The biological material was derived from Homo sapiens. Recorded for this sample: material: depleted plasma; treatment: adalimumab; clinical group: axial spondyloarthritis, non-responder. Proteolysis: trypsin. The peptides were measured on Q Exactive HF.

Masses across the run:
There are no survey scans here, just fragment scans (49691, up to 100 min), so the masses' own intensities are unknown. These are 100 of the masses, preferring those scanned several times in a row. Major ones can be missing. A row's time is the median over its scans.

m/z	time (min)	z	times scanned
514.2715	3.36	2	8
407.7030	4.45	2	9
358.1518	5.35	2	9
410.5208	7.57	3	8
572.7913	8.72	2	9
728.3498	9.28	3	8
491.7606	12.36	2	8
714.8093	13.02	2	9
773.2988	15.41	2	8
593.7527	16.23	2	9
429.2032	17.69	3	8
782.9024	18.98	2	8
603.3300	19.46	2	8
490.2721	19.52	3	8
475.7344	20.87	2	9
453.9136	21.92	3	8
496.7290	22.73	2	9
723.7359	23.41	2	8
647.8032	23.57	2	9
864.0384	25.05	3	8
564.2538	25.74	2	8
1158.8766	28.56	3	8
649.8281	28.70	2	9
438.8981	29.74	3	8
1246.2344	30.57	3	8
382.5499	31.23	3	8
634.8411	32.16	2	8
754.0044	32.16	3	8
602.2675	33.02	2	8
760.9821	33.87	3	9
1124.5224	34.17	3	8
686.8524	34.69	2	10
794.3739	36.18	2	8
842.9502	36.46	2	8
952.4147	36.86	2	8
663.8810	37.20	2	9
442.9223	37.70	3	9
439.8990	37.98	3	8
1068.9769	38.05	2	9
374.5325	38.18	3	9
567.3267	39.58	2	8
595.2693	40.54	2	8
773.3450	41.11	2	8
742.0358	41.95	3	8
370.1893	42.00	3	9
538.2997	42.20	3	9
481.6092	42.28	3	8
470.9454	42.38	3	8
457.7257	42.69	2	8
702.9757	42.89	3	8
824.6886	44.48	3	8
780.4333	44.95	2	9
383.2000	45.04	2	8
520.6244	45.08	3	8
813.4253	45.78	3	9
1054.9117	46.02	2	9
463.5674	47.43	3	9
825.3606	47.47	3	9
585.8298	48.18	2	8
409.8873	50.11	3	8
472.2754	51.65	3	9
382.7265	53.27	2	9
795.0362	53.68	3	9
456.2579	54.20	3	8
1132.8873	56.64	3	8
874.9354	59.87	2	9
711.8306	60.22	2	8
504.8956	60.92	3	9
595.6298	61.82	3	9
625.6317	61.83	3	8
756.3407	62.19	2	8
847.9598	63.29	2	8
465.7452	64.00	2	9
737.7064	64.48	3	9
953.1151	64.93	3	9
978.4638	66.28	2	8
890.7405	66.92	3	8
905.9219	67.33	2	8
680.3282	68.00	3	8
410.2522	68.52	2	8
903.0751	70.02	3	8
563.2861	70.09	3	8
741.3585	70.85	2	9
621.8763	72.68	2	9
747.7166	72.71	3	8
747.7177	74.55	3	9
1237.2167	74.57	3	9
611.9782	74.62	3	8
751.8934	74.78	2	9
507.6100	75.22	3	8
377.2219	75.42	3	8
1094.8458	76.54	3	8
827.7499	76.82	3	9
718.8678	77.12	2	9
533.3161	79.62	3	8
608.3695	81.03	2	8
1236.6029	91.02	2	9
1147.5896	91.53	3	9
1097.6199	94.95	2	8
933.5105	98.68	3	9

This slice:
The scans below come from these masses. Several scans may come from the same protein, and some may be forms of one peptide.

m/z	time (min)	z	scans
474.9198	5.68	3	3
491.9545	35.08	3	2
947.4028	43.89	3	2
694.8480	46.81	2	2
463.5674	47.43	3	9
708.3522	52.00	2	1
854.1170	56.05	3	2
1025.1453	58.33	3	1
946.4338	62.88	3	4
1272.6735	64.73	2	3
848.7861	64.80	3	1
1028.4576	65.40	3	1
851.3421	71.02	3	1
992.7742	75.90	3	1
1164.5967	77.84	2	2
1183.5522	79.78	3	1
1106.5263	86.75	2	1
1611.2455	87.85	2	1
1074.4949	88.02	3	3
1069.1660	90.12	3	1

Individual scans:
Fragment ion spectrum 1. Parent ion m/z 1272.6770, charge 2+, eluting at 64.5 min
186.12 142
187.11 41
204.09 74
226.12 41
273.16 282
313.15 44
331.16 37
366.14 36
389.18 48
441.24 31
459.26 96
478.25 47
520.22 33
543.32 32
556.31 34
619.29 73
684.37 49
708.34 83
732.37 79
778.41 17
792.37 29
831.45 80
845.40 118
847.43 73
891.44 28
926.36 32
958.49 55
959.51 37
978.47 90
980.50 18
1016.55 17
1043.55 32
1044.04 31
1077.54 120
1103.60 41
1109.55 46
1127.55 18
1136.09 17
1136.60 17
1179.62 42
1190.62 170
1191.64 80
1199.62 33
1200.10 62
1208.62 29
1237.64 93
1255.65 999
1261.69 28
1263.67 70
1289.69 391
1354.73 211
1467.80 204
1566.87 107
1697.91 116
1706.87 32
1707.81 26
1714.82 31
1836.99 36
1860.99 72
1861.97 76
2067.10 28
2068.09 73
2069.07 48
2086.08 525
Best match: no reliable match

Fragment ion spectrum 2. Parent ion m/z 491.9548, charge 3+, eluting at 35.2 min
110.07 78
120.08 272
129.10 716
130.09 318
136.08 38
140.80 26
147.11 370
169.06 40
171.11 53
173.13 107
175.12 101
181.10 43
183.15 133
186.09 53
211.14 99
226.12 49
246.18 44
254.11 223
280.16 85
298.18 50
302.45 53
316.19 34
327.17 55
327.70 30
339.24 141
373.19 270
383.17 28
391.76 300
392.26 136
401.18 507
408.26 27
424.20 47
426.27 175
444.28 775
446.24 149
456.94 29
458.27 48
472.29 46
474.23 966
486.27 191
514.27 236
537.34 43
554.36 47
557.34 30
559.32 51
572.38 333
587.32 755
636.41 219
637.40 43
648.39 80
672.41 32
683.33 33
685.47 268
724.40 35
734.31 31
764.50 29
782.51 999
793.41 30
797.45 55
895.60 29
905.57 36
Best match: unidentified

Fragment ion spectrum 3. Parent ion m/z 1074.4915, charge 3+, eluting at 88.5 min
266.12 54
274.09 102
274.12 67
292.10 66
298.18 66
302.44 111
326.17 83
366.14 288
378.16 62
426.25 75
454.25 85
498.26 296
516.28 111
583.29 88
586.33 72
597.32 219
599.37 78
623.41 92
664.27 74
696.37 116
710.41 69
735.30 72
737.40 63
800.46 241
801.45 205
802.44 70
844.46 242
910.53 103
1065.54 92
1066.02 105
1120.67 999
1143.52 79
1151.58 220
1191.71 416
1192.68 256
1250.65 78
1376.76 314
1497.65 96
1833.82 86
Best match: EYAN(+0.98)Q(+0.98)FM(+15.99)WEYSTNYGQAPLSLLVSYTK (prob. 25%) or EYANQ(+0.98)FM(+15.99)WEYSTN(+0.98)YGQAPLSLLVSYTK (prob. 15%) or EYAN(+0.98)QFM(+15.99)WEYSTN(+0.98)YGQAPLSLLVSYTK (prob. 15%) or EYAN(+0.98)QFM(+15.99)WEYSTNYGQAPLSLLVSYTK picked at isotope +1 (prob. 10%)
Explained peaks (best match): {"y4": 498.26, "y5 +V": 597.32, "y6 +L": 710.41, "y8 +SL": 910.53, "y10 +PL": 1120.67, "y11 +A": 1191.71, "y13 +GQ": 1376.76, "y20-H2O++": 1151.58, "int(PLS)": 298.18, "int(PLSLLV)": 623.41}

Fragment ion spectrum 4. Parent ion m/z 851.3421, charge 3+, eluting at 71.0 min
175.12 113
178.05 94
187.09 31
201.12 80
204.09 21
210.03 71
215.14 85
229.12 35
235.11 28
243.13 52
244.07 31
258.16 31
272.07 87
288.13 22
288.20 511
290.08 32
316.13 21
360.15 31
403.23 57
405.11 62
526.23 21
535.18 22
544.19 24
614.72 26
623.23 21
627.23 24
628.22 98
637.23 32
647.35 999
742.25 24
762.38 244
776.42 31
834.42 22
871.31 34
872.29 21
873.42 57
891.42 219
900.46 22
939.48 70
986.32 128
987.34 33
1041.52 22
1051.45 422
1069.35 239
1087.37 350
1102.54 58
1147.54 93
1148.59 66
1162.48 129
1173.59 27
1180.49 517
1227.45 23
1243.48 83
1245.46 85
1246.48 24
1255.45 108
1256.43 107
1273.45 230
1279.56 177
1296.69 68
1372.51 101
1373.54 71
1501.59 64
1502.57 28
Best match: NTC(+57.02)NHDEDTWVEC(+57.02)EDPFDLR (prob. 99%)
Explained peaks: {"y1 +R": 175.12, "y2 +L": 288.20, "y3 +D": 403.23, "y5 +PF": 647.35, "y6 +D": 762.38, "y7 +E": 891.42, "y8 +C(+57.02)": 1051.45, "y8++": 526.23, "y9 +E": 1180.49, "y10 +V": 1279.56, "b5": 627.23, "b6 +D": 742.25, "b7 +E": 871.31, "b8 +D": 986.32, "b9 +T": 1087.37, "b9++": 544.19, "b10 +W": 1273.45, "b10++": 637.23, "b11 +V": 1372.51, "y7-H2O": 873.42, "y9-H2O": 1162.48, "b9-H2O": 1069.35, "b9-H2O++": 535.18, "b10-H2O": 1255.45, "b10-NH3": 1256.43, "b10-H2O++": 628.22, "a10": 1245.46, "int(VE-CO)": 201.12, "int(VE)": 229.12, "int(EC(+57.02)-H2O)": 272.07, "int(EC(+57.02))": 290.08, "int(DPF)": 360.15, "int(C(+57.02)ED)": 405.11}

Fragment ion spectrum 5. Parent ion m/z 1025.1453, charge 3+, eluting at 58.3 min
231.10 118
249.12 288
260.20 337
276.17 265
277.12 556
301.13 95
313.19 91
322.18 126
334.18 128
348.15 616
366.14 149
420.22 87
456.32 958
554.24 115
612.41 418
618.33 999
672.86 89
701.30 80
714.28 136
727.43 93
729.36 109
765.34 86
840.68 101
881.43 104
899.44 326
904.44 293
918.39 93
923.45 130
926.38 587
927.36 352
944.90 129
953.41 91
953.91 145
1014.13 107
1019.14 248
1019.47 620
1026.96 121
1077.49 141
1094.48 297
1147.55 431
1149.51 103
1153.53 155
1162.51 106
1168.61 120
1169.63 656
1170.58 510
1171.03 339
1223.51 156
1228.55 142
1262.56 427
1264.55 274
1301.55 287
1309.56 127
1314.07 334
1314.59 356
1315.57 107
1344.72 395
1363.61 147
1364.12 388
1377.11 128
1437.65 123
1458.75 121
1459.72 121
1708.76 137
Best match: QALEEFQ(+0.98)KEVSSC(+57.02)HC(+57.02)APC(+57.02)QGNGVPVLK (prob. 35%) or QALEEFQKEVSSC(+57.02)HC(+57.02)APC(+57.02)QGN(+0.98)GVPVLK (prob. 10%)
The fragments leave the site open.
Explained peaks (best match): {"y2 +LK": 260.20, "y4 +PV": 456.32, "y6 +GV": 612.41, "y11": 1168.61, "y25++": 1437.65, "b3 +QAL": 313.19, "b16++": 953.41, "b23++": 1309.56, "b5-NH3": 554.24, "b16-NH3++": 944.90, "prec-H2O+++": 1019.14, "prec-NH3+++": 1019.47}

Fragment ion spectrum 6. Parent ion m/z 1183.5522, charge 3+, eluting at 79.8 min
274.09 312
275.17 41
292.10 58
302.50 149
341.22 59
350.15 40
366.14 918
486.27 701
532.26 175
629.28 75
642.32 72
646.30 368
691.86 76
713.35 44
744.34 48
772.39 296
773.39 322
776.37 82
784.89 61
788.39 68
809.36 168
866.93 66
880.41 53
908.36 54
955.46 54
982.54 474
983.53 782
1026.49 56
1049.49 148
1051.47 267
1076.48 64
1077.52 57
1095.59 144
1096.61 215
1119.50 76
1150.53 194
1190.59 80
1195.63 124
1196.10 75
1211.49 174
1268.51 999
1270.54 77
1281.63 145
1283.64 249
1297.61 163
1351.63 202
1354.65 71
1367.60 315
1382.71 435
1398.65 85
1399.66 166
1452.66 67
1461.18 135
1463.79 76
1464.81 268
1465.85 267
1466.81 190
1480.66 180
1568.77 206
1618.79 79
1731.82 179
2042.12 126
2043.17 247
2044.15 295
Best match: TP(+15.99)NAVVGHYTQVVWYSSYLVGC(+57.02)GNAYC(+57.02)PNQK (prob. 50%) or TPNAVVGH(+15.99)YTQVVWYSSYLVGC(+57.02)GNAYC(+57.02)PNQK (prob. 20%)
The fragments leave the site open.
Explained peaks (best match): {"y2 +QK": 275.17, "y4 +PN": 486.27, "y5 +C(+57.02)": 646.30, "y6 +Y": 809.36, "y7 +A": 880.41, "y9 +GN": 1051.47, "y10 +C(+57.02)": 1211.49, "y11 +G": 1268.51, "y12 +V": 1367.60, "y13 +L": 1480.66, "y22++": 1297.61, "b9": 955.46, "b12 +TQV": 1283.64, "b12++": 642.32, "b13 +V": 1382.71, "b13++": 691.86, "b14 +W": 1568.77, "b14++": 784.89, "b15 +Y": 1731.82, "y5-NH3": 629.28, "b14-NH3++": 776.37, "b18-NH3++": 1026.49}

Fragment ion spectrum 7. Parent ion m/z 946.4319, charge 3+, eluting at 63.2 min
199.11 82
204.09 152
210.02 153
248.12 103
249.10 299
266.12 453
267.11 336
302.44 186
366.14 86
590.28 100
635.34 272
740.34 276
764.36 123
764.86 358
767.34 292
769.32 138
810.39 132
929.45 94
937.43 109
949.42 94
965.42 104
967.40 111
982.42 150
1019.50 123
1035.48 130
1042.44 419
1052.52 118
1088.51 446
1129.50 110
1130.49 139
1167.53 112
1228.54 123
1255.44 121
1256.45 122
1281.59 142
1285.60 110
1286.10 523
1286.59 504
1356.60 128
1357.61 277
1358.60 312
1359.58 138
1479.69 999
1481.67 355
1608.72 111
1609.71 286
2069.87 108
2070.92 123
Best match: HQPQ(+0.98)EFPTYVEPTNDEIC(+57.02)EAFRK picked at isotope +1 (prob. 15%) or HQ(+0.98)PQ(+0.98)EFPTYVEPTNDEIC(+57.02)EAFRK (prob. 10%)
The extra dalton could be deamidation or an isotope peak.
Explained peaks (best match): {"y6": 810.39, "y8 +EI": 1052.52, "y9 +D": 1167.53, "y10 +N": 1281.59, "y12 +PT": 1479.69, "y12++": 740.34, "y13 +E": 1608.72, "y21++": 1286.10, "b2 +HQ": 266.12, "b9": 1129.50, "b10 +V": 1228.54, "b11 +E": 1357.61, "y8-NH3": 1035.48, "b2-H2O": 248.12, "b2-NH3": 249.10, "b8-NH3": 949.42, "int(PTYVE)": 590.28}

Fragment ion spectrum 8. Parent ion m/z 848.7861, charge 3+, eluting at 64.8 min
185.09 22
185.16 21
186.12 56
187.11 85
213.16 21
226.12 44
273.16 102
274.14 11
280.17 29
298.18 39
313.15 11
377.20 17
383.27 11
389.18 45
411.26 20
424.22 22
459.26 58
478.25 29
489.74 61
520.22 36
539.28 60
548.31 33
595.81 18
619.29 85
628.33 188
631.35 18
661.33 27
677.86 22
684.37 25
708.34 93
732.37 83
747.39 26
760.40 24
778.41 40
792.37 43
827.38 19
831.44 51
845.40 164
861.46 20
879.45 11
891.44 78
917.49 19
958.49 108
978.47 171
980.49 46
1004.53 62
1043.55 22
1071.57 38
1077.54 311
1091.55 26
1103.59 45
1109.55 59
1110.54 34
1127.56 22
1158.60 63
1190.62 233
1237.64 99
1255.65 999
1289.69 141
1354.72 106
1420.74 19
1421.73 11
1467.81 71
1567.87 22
Best match: not identified

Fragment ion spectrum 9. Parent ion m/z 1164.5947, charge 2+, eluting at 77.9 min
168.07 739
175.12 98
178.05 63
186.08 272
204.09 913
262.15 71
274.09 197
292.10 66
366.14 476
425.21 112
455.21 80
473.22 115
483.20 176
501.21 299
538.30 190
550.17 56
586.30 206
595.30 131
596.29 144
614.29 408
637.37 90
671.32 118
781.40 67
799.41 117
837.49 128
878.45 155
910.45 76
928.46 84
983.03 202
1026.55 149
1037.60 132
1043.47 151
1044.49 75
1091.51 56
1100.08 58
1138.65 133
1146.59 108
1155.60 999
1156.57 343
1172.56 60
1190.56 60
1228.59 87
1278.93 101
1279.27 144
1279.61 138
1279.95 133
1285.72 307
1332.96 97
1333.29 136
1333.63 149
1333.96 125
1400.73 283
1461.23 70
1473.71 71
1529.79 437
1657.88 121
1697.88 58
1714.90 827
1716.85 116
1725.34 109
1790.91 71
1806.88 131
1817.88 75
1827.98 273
Best match: EFSHLGKEDFTSLSLVLYSR (prob. 99%)
Explained peaks: {"y1 +R": 175.12, "y2 +S": 262.15, "y3 +Y": 425.21, "y4 +L": 538.30, "y5 +V": 637.37, "y7 +SL": 837.49, "y9 +SL": 1037.60, "y10 +T": 1138.65, "y11 +F": 1285.72, "y12 +D": 1400.73, "y13 +E": 1529.79, "y14 +K": 1657.88, "y15 +G": 1714.90, "y16 +L": 1827.98, "y17++ +H": 983.03, "y18++ +S": 1026.55, "y19++ +F": 1100.08, "b4": 501.21, "b5 +L": 614.29, "b6 +G": 671.32, "b7 +K": 799.41, "b8 +E": 928.46, "b9 +D": 1043.47, "b10 +F": 1190.56, "b16": 1790.91, "y15-NH3": 1697.88, "b4-H2O": 483.20, "b5-H2O": 596.29, "b7-H2O": 781.40, "b8-H2O": 910.45, "b13-H2O": 1473.71, "a4": 473.22, "a5": 586.30, "prec-H2O++": 1155.60}

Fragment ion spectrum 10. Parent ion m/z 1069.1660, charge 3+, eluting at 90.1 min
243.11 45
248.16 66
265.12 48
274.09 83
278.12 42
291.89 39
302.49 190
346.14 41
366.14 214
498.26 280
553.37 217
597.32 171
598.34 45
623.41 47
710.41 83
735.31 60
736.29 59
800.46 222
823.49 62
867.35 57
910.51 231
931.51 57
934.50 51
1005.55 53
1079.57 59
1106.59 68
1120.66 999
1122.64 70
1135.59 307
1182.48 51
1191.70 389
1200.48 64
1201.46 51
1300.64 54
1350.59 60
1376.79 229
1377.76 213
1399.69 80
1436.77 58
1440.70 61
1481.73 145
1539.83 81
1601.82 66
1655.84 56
Best match: EYANQFMWEYSTN(+0.98)YGQAPLSLLVSYTK picked at isotope +1 (prob. 65%) or EYANQFMWEYSTNYGQ(+0.98)APLSLLVSYTK picked at isotope +1 (prob. 10%) or EYANQFMWEYSTN(+0.98)YGQ(+0.98)APLSLLVSYTK (prob. 5%)
The extra dalton could be deamidation or an isotope peak.
Explained peaks (best match): {"y2 +TK": 248.16, "y4 +SY": 498.26, "y5 +V": 597.32, "y6 +L": 710.41, "y7 +L": 823.49, "y8 +S": 910.51, "y10 +PL": 1120.66, "y11 +A": 1191.70, "y13 +GQ": 1376.79, "y14 +Y": 1539.83, "b3-H2O": 346.14, "b6-H2O": 735.31, "b6-NH3": 736.29, "b9-NH3": 1182.48, "a2": 265.12, "int(PLSLLV)": 623.41}

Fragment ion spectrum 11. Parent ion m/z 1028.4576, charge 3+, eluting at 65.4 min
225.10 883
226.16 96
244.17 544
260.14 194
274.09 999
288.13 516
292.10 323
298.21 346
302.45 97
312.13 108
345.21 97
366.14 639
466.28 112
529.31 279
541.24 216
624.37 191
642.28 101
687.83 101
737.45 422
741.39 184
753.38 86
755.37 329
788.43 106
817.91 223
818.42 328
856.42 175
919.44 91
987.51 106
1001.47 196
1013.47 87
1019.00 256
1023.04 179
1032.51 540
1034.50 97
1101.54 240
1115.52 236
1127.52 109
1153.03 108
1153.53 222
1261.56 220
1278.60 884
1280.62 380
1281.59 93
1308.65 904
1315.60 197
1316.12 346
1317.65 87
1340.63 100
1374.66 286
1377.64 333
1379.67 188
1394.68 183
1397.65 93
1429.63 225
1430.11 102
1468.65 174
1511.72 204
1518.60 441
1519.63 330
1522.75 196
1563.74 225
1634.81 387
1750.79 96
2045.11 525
Best match: QWTVSDWGPC(+57.02)SGSC(+57.02)GQGRTIRHVYC(+57.02)K picked at isotope +1 (prob. 30%) or Q(+0.98)WTVSDWGPC(+57.02)SGSC(+57.02)GQGRTIRHVYC(+57.02)K (prob. 15%)
The extra dalton could be deamidation or an isotope peak.
Explained peaks (best match): {"y13": 1634.81, "y13++": 817.91, "y17++": 1013.47, "b25++": 1468.65, "y13++ isotope": 818.42}

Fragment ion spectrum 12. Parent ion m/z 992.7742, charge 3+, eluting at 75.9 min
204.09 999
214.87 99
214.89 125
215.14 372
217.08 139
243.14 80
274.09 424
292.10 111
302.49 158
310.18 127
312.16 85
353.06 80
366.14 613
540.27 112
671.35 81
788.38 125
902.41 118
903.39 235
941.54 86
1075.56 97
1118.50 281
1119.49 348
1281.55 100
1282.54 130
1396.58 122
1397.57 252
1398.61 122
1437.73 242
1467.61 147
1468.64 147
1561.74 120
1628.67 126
Best match: ELSSFIDKGQELC(+57.02)ADYSEN(+0.98)TFTEYK picked at isotope +1 (prob. 55%) or ELSSFIDKGQ(+0.98)ELC(+57.02)ADYSENTFTEYK picked at isotope +1 (prob. 30%) or ELSSFIDKGQ(+0.98)ELC(+57.02)ADYSEN(+0.98)TFTEYK (prob. 5%)
The extra dalton could be deamidation or an isotope peak.
Explained peaks (best match): {"y2 +YK": 310.18, "y4 +TE": 540.27, "y6 +TF": 788.38, "y7 +N(+0.98)": 903.39, "y9 +SE": 1119.49, "y10 +Y": 1282.54, "y11 +D": 1397.57, "y12 +A": 1468.64, "y13 +C(+57.02)": 1628.67, "b2 +EL": 243.14, "b3-H2O": 312.16, "b14-NH3": 1561.74, "a2": 215.14}

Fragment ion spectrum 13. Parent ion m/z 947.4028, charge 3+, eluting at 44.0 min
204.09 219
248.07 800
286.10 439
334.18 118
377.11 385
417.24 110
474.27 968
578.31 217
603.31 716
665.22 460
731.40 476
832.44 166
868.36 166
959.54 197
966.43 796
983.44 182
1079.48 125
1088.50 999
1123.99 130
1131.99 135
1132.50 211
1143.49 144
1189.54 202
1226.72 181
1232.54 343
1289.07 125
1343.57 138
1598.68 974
Best match: SC(+57.02)ESNSPFPVHPGTAEC(+57.02)C(+47.98)TKEGLER (prob. 90%)
Explained peaks: {"y3 +LER": 417.24, "y4 +G": 474.27, "y5 +E": 603.31, "y6 +K": 731.40, "y7 +T": 832.44, "y8 +C(+47.98)": 983.44, "y9 +C(+57.02)": 1143.49, "y11 +AE": 1343.57, "y14 +PGT": 1598.68, "y15++ +H": 868.36, "y17++ +PV": 966.43, "y19++ +PF": 1088.50, "y20++ +S": 1131.99, "y22++ +SN": 1232.54, "b2 +SC(+57.02)": 248.07, "b3 +E": 377.11, "b6 +SNS": 665.22, "y19-H2O++": 1079.48, "int(PVH)": 334.18, "int(PFPVH)": 578.31, "y20++ isotope": 1132.50}

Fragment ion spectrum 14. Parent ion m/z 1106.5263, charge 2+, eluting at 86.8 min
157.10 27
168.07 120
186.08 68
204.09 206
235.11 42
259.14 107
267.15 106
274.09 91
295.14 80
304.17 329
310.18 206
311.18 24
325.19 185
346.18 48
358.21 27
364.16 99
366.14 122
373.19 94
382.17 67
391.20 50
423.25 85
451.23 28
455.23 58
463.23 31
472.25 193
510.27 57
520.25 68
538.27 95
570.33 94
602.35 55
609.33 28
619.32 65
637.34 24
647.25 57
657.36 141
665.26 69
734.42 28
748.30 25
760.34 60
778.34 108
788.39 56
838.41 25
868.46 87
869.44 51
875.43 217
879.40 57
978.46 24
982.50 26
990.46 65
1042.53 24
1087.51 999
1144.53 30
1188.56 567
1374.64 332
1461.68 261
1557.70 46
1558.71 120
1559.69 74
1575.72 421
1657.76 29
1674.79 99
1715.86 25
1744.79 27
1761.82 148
Best match: GVFFSVNSWTPDSMSFIYK (prob. 99%)
Explained peaks: {"y2 +YK": 310.18, "y4 +FI": 570.33, "y5 +S": 657.36, "y6 +M": 788.39, "y7 +S": 875.43, "y8 +D": 990.46, "y9 +P": 1087.51, "y10 +T": 1188.56, "y11 +W": 1374.64, "y12 +S": 1461.68, "y13 +N": 1575.72, "y14 +V": 1674.79, "y15 +S": 1761.82, "b2 +GV": 157.10, "b3 +F": 304.17, "b4 +F": 451.23, "b5 +S": 538.27, "b6 +V": 637.34, "b8 +NS": 838.41, "y13-H2O": 1557.70, "y14-NH3": 1657.76, "y15-NH3": 1744.79, "b5-H2O": 520.25, "b6-H2O": 619.32, "a5": 510.27, "int(FS)": 235.11, "int(FF-CO)": 267.15, "int(FF)": 295.14, "int(FFS-H2O)": 364.16, "int(FFS)": 382.17, "int(PDSMSF)": 665.26}

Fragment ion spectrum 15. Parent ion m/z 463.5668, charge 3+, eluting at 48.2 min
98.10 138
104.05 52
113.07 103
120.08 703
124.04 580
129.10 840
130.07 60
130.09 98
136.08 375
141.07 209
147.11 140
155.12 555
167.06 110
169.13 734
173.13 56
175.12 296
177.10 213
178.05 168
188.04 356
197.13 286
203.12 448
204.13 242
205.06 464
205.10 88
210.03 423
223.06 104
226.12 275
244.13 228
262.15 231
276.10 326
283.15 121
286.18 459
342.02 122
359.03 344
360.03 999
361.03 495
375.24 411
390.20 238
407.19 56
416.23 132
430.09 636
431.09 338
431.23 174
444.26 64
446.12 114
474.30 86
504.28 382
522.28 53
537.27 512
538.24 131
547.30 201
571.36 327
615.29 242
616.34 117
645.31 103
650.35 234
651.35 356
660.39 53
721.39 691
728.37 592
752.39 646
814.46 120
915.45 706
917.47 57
Best match: VMDKYTFELSR (prob. 99%)
Explained peaks: {"y1 +R": 175.12, "y2 +S": 262.15, "y3 +L": 375.24, "y4 +E": 504.28, "y5 +F": 651.35, "y6 +T": 752.39, "y7 +Y": 915.45, "y8++ +K": 522.28, "y10++ +MD": 645.31, "y4-NH3++": 244.13, "a2": 203.12, "int(DKY)": 407.19, "imm(M)": 104.05, "imm(F)": 120.08, "imm(Y)": 136.08}

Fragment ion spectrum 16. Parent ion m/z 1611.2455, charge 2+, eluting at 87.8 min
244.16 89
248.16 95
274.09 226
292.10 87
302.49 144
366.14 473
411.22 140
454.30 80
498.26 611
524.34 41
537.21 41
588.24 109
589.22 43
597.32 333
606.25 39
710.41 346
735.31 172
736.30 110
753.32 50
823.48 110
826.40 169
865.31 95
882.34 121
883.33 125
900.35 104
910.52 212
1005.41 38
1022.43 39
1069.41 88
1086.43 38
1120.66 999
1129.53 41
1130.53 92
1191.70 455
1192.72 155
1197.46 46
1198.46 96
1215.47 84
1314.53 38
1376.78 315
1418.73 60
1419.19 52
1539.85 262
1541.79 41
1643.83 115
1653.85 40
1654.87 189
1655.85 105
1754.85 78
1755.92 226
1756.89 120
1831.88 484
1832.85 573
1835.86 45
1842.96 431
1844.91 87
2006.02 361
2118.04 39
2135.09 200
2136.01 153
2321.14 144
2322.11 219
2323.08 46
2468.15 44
Best match: EYANQFM(+15.99)WEYSTN(+0.98)YGQAPLSLLVSYTK picked at isotope +1 (prob. 90%)
Explained peaks: {"y2 +TK": 248.16, "y3 +Y": 411.22, "y4 +S": 498.26, "y5 +V": 597.32, "y6 +L": 710.41, "y7 +L": 823.48, "y8 +S": 910.52, "y10 +PL": 1120.66, "y11 +A": 1191.70, "y13 +GQ": 1376.78, "y14 +Y": 1539.85, "y15 +N(+0.98)": 1654.87, "y16 +T": 1755.92, "y17 +S": 1842.96, "y18 +Y": 2006.02, "y19 +E": 2135.09, "y20 +W": 2321.14, "y21 +M(+15.99)": 2468.15, "b5": 606.25, "b6 +F": 753.32, "b7 +M(+15.99)": 900.35, "b8 +W": 1086.43, "b9 +E": 1215.47, "y19-NH3": 2118.04, "b5-H2O": 588.24, "b5-NH3": 589.22, "b6-H2O": 735.31, "b6-NH3": 736.30, "b7-H2O": 882.34, "b7-NH3": 883.33, "b8-CH4SO": 1022.43, "b8-NH3": 1069.41, "b9-H2O": 1197.46, "b9-NH3": 1198.46, "b10-CH4SO": 1314.53}

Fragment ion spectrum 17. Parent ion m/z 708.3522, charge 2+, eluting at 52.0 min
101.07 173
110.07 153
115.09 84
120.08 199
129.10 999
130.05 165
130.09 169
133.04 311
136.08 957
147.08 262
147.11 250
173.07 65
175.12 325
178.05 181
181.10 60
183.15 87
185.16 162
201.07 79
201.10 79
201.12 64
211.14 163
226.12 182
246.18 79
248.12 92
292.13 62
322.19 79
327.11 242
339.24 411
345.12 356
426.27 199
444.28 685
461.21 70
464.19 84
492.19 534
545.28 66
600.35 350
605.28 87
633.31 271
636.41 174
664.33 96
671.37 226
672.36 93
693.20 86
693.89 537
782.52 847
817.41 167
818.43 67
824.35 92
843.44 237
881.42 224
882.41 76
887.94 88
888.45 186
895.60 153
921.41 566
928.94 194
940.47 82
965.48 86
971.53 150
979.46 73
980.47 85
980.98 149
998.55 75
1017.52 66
Best match: none found

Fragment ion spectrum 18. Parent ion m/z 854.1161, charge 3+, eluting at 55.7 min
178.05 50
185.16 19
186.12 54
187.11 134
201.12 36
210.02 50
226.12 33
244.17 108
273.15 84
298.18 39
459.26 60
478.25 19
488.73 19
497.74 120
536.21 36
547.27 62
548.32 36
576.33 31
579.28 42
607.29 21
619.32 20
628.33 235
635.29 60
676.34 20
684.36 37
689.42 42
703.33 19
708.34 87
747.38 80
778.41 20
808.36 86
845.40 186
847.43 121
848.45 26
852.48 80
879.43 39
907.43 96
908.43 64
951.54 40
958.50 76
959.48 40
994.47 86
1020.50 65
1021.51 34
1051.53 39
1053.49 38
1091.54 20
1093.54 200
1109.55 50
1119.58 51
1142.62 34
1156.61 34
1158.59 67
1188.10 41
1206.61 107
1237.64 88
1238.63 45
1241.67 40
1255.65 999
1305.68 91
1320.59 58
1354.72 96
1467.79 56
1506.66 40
Best match: unknown

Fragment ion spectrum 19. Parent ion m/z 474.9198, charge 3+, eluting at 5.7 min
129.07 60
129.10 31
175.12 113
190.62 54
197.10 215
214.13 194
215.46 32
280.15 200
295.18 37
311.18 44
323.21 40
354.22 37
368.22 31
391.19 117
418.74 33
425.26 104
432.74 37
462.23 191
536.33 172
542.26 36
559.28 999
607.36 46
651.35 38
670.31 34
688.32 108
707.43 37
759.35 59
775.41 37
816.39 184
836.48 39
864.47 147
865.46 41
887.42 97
Best match: GRPPKAGAEPASER (prob. 99%)
Explained peaks: {"y1 +R": 175.12, "y3 +SE": 391.19, "y4 +A": 462.23, "y5 +P": 559.28, "y5++": 280.15, "y6 +E": 688.32, "y7 +A": 759.35, "y8 +G": 816.39, "y9 +A": 887.42, "b2 +GR": 214.13, "b3 +P": 311.18, "b5 +PK": 536.33, "b6 +A": 607.36, "b8++ +GA": 368.22, "b9 +E": 864.47, "b9++": 432.74, "y5-NH3": 542.26, "y6-H2O": 670.31, "b2-NH3": 197.10, "b6-H2O++": 295.18, "int(AG)": 129.07, "int(PPK)": 323.21}

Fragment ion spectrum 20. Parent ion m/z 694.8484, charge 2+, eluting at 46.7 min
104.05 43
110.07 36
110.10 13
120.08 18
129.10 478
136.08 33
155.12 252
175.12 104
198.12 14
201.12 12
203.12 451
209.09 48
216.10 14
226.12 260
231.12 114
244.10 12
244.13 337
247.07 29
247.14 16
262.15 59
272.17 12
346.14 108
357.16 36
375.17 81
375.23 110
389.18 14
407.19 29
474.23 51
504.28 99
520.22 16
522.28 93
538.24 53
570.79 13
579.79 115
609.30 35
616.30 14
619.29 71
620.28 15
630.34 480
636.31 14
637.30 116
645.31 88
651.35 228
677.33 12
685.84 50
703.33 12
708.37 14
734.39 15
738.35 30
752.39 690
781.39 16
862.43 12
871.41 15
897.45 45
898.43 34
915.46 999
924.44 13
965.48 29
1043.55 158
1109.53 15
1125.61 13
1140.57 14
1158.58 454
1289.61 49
Same neutral mass as scan 15, at another charge. The peaks in common include that scan's y2, y3, y4, y5, y6, y7, y8++ and y10++.
Best match: VMDKYTFELSR (prob. 99%)
Explained peaks: {"y1 +R": 175.12, "y2 +S": 262.15, "y3 +L": 375.23, "y4 +E": 504.28, "y5 +F": 651.35, "y6 +T": 752.39, "y7 +Y": 915.46, "y8 +K": 1043.55, "y8++": 522.28, "y9 +D": 1158.58, "y9++": 579.79, "y10 +M": 1289.61, "y10++": 645.31, "b2 +VM": 231.12, "b3 +D": 346.14, "b4 +K": 474.23, "b5 +Y": 637.30, "b6 +T": 738.35, "y6-H2O": 734.39, "y7-H2O": 897.45, "y7-NH3": 898.43, "y9-H2O": 1140.57, "y9-H2O++": 570.79, "y10-H2O++": 636.31, "b5-H2O": 619.29, "b9-H2O": 1109.53, "a2": 203.12, "a5": 609.30, "prec-H2O++": 685.84, "int(LS)": 201.12, "int(DK)": 244.13, "int(MD)": 247.07, "int(MDK)": 375.17, "int(DKY)": 407.19, "imm(M)": 104.05, "imm(F)": 120.08, "imm(Y)": 136.08}

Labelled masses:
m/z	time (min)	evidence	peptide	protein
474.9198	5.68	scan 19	GRPPKAGAEPASER	KNG1 (or a close relative)
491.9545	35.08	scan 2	unknown	-
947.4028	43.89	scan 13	SC(+57.02)ESNSPFPVHPGTAEC(+57.02)C(+47.98)TKEGLER	GC
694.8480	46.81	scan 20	VMDKYTFELSR	GC
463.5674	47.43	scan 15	VMDKYTFELSR	GC
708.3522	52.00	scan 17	unknown	-
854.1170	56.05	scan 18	unknown	-
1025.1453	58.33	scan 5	QALEEFQ(+0.98)KEVSSC(+57.02)HC(+57.02)APC(+57.02)QGNGVPVLK (only a guess)	C8B, if the peptide is right
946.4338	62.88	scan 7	HQPQ(+0.98)EFPTYVEPTNDEIC(+57.02)EAFRK picked at isotope +1 (only a guess)	GC, if the peptide is right
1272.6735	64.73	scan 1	unknown	-
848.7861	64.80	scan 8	unknown	-
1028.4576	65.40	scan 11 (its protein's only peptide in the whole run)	QWTVSDWGPC(+57.02)SGSC(+57.02)GQGRTIRHVYC(+57.02)K picked at isotope +1 (only a guess)	ADAMTSL2, if the peptide is right (rests on one peptide)
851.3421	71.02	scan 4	NTC(+57.02)NHDEDTWVEC(+57.02)EDPFDLR	CD5L
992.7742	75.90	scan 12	ELSSFIDKGQELC(+57.02)ADYSEN(+0.98)TFTEYK picked at isotope +1 (uncertain)	GC
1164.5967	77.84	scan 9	EFSHLGKEDFTSLSLVLYSR	GC
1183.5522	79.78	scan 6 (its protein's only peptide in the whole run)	TP(+15.99)NAVVGHYTQVVWYSSYLVGC(+57.02)GNAYC(+57.02)PNQK (only a guess)	CRISP3, if the peptide is right (rests on one peptide)
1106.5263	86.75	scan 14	GVFFSVNSWTPDSMSFIYK	GPLD1
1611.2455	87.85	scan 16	EYANQFM(+15.99)WEYSTN(+0.98)YGQAPLSLLVSYTK picked at isotope +1	GC
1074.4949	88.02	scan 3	EYAN(+0.98)Q(+0.98)FM(+15.99)WEYSTNYGQAPLSLLVSYTK (only a guess)	GC, if the peptide is right
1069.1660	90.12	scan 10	EYANQFMWEYSTN(+0.98)YGQAPLSLLVSYTK picked at isotope +1 (uncertain)	GC

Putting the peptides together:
- Scans 9, 10, 12, 13, 15, 16 and 20: 5 peptides of Vitamin D-binding protein (GC, P02774). These scans cover residues 31-50, 95-119, 154-180, 342-352 and 395-419 of its 474 residues. Scans 3 and 7 may belong here too.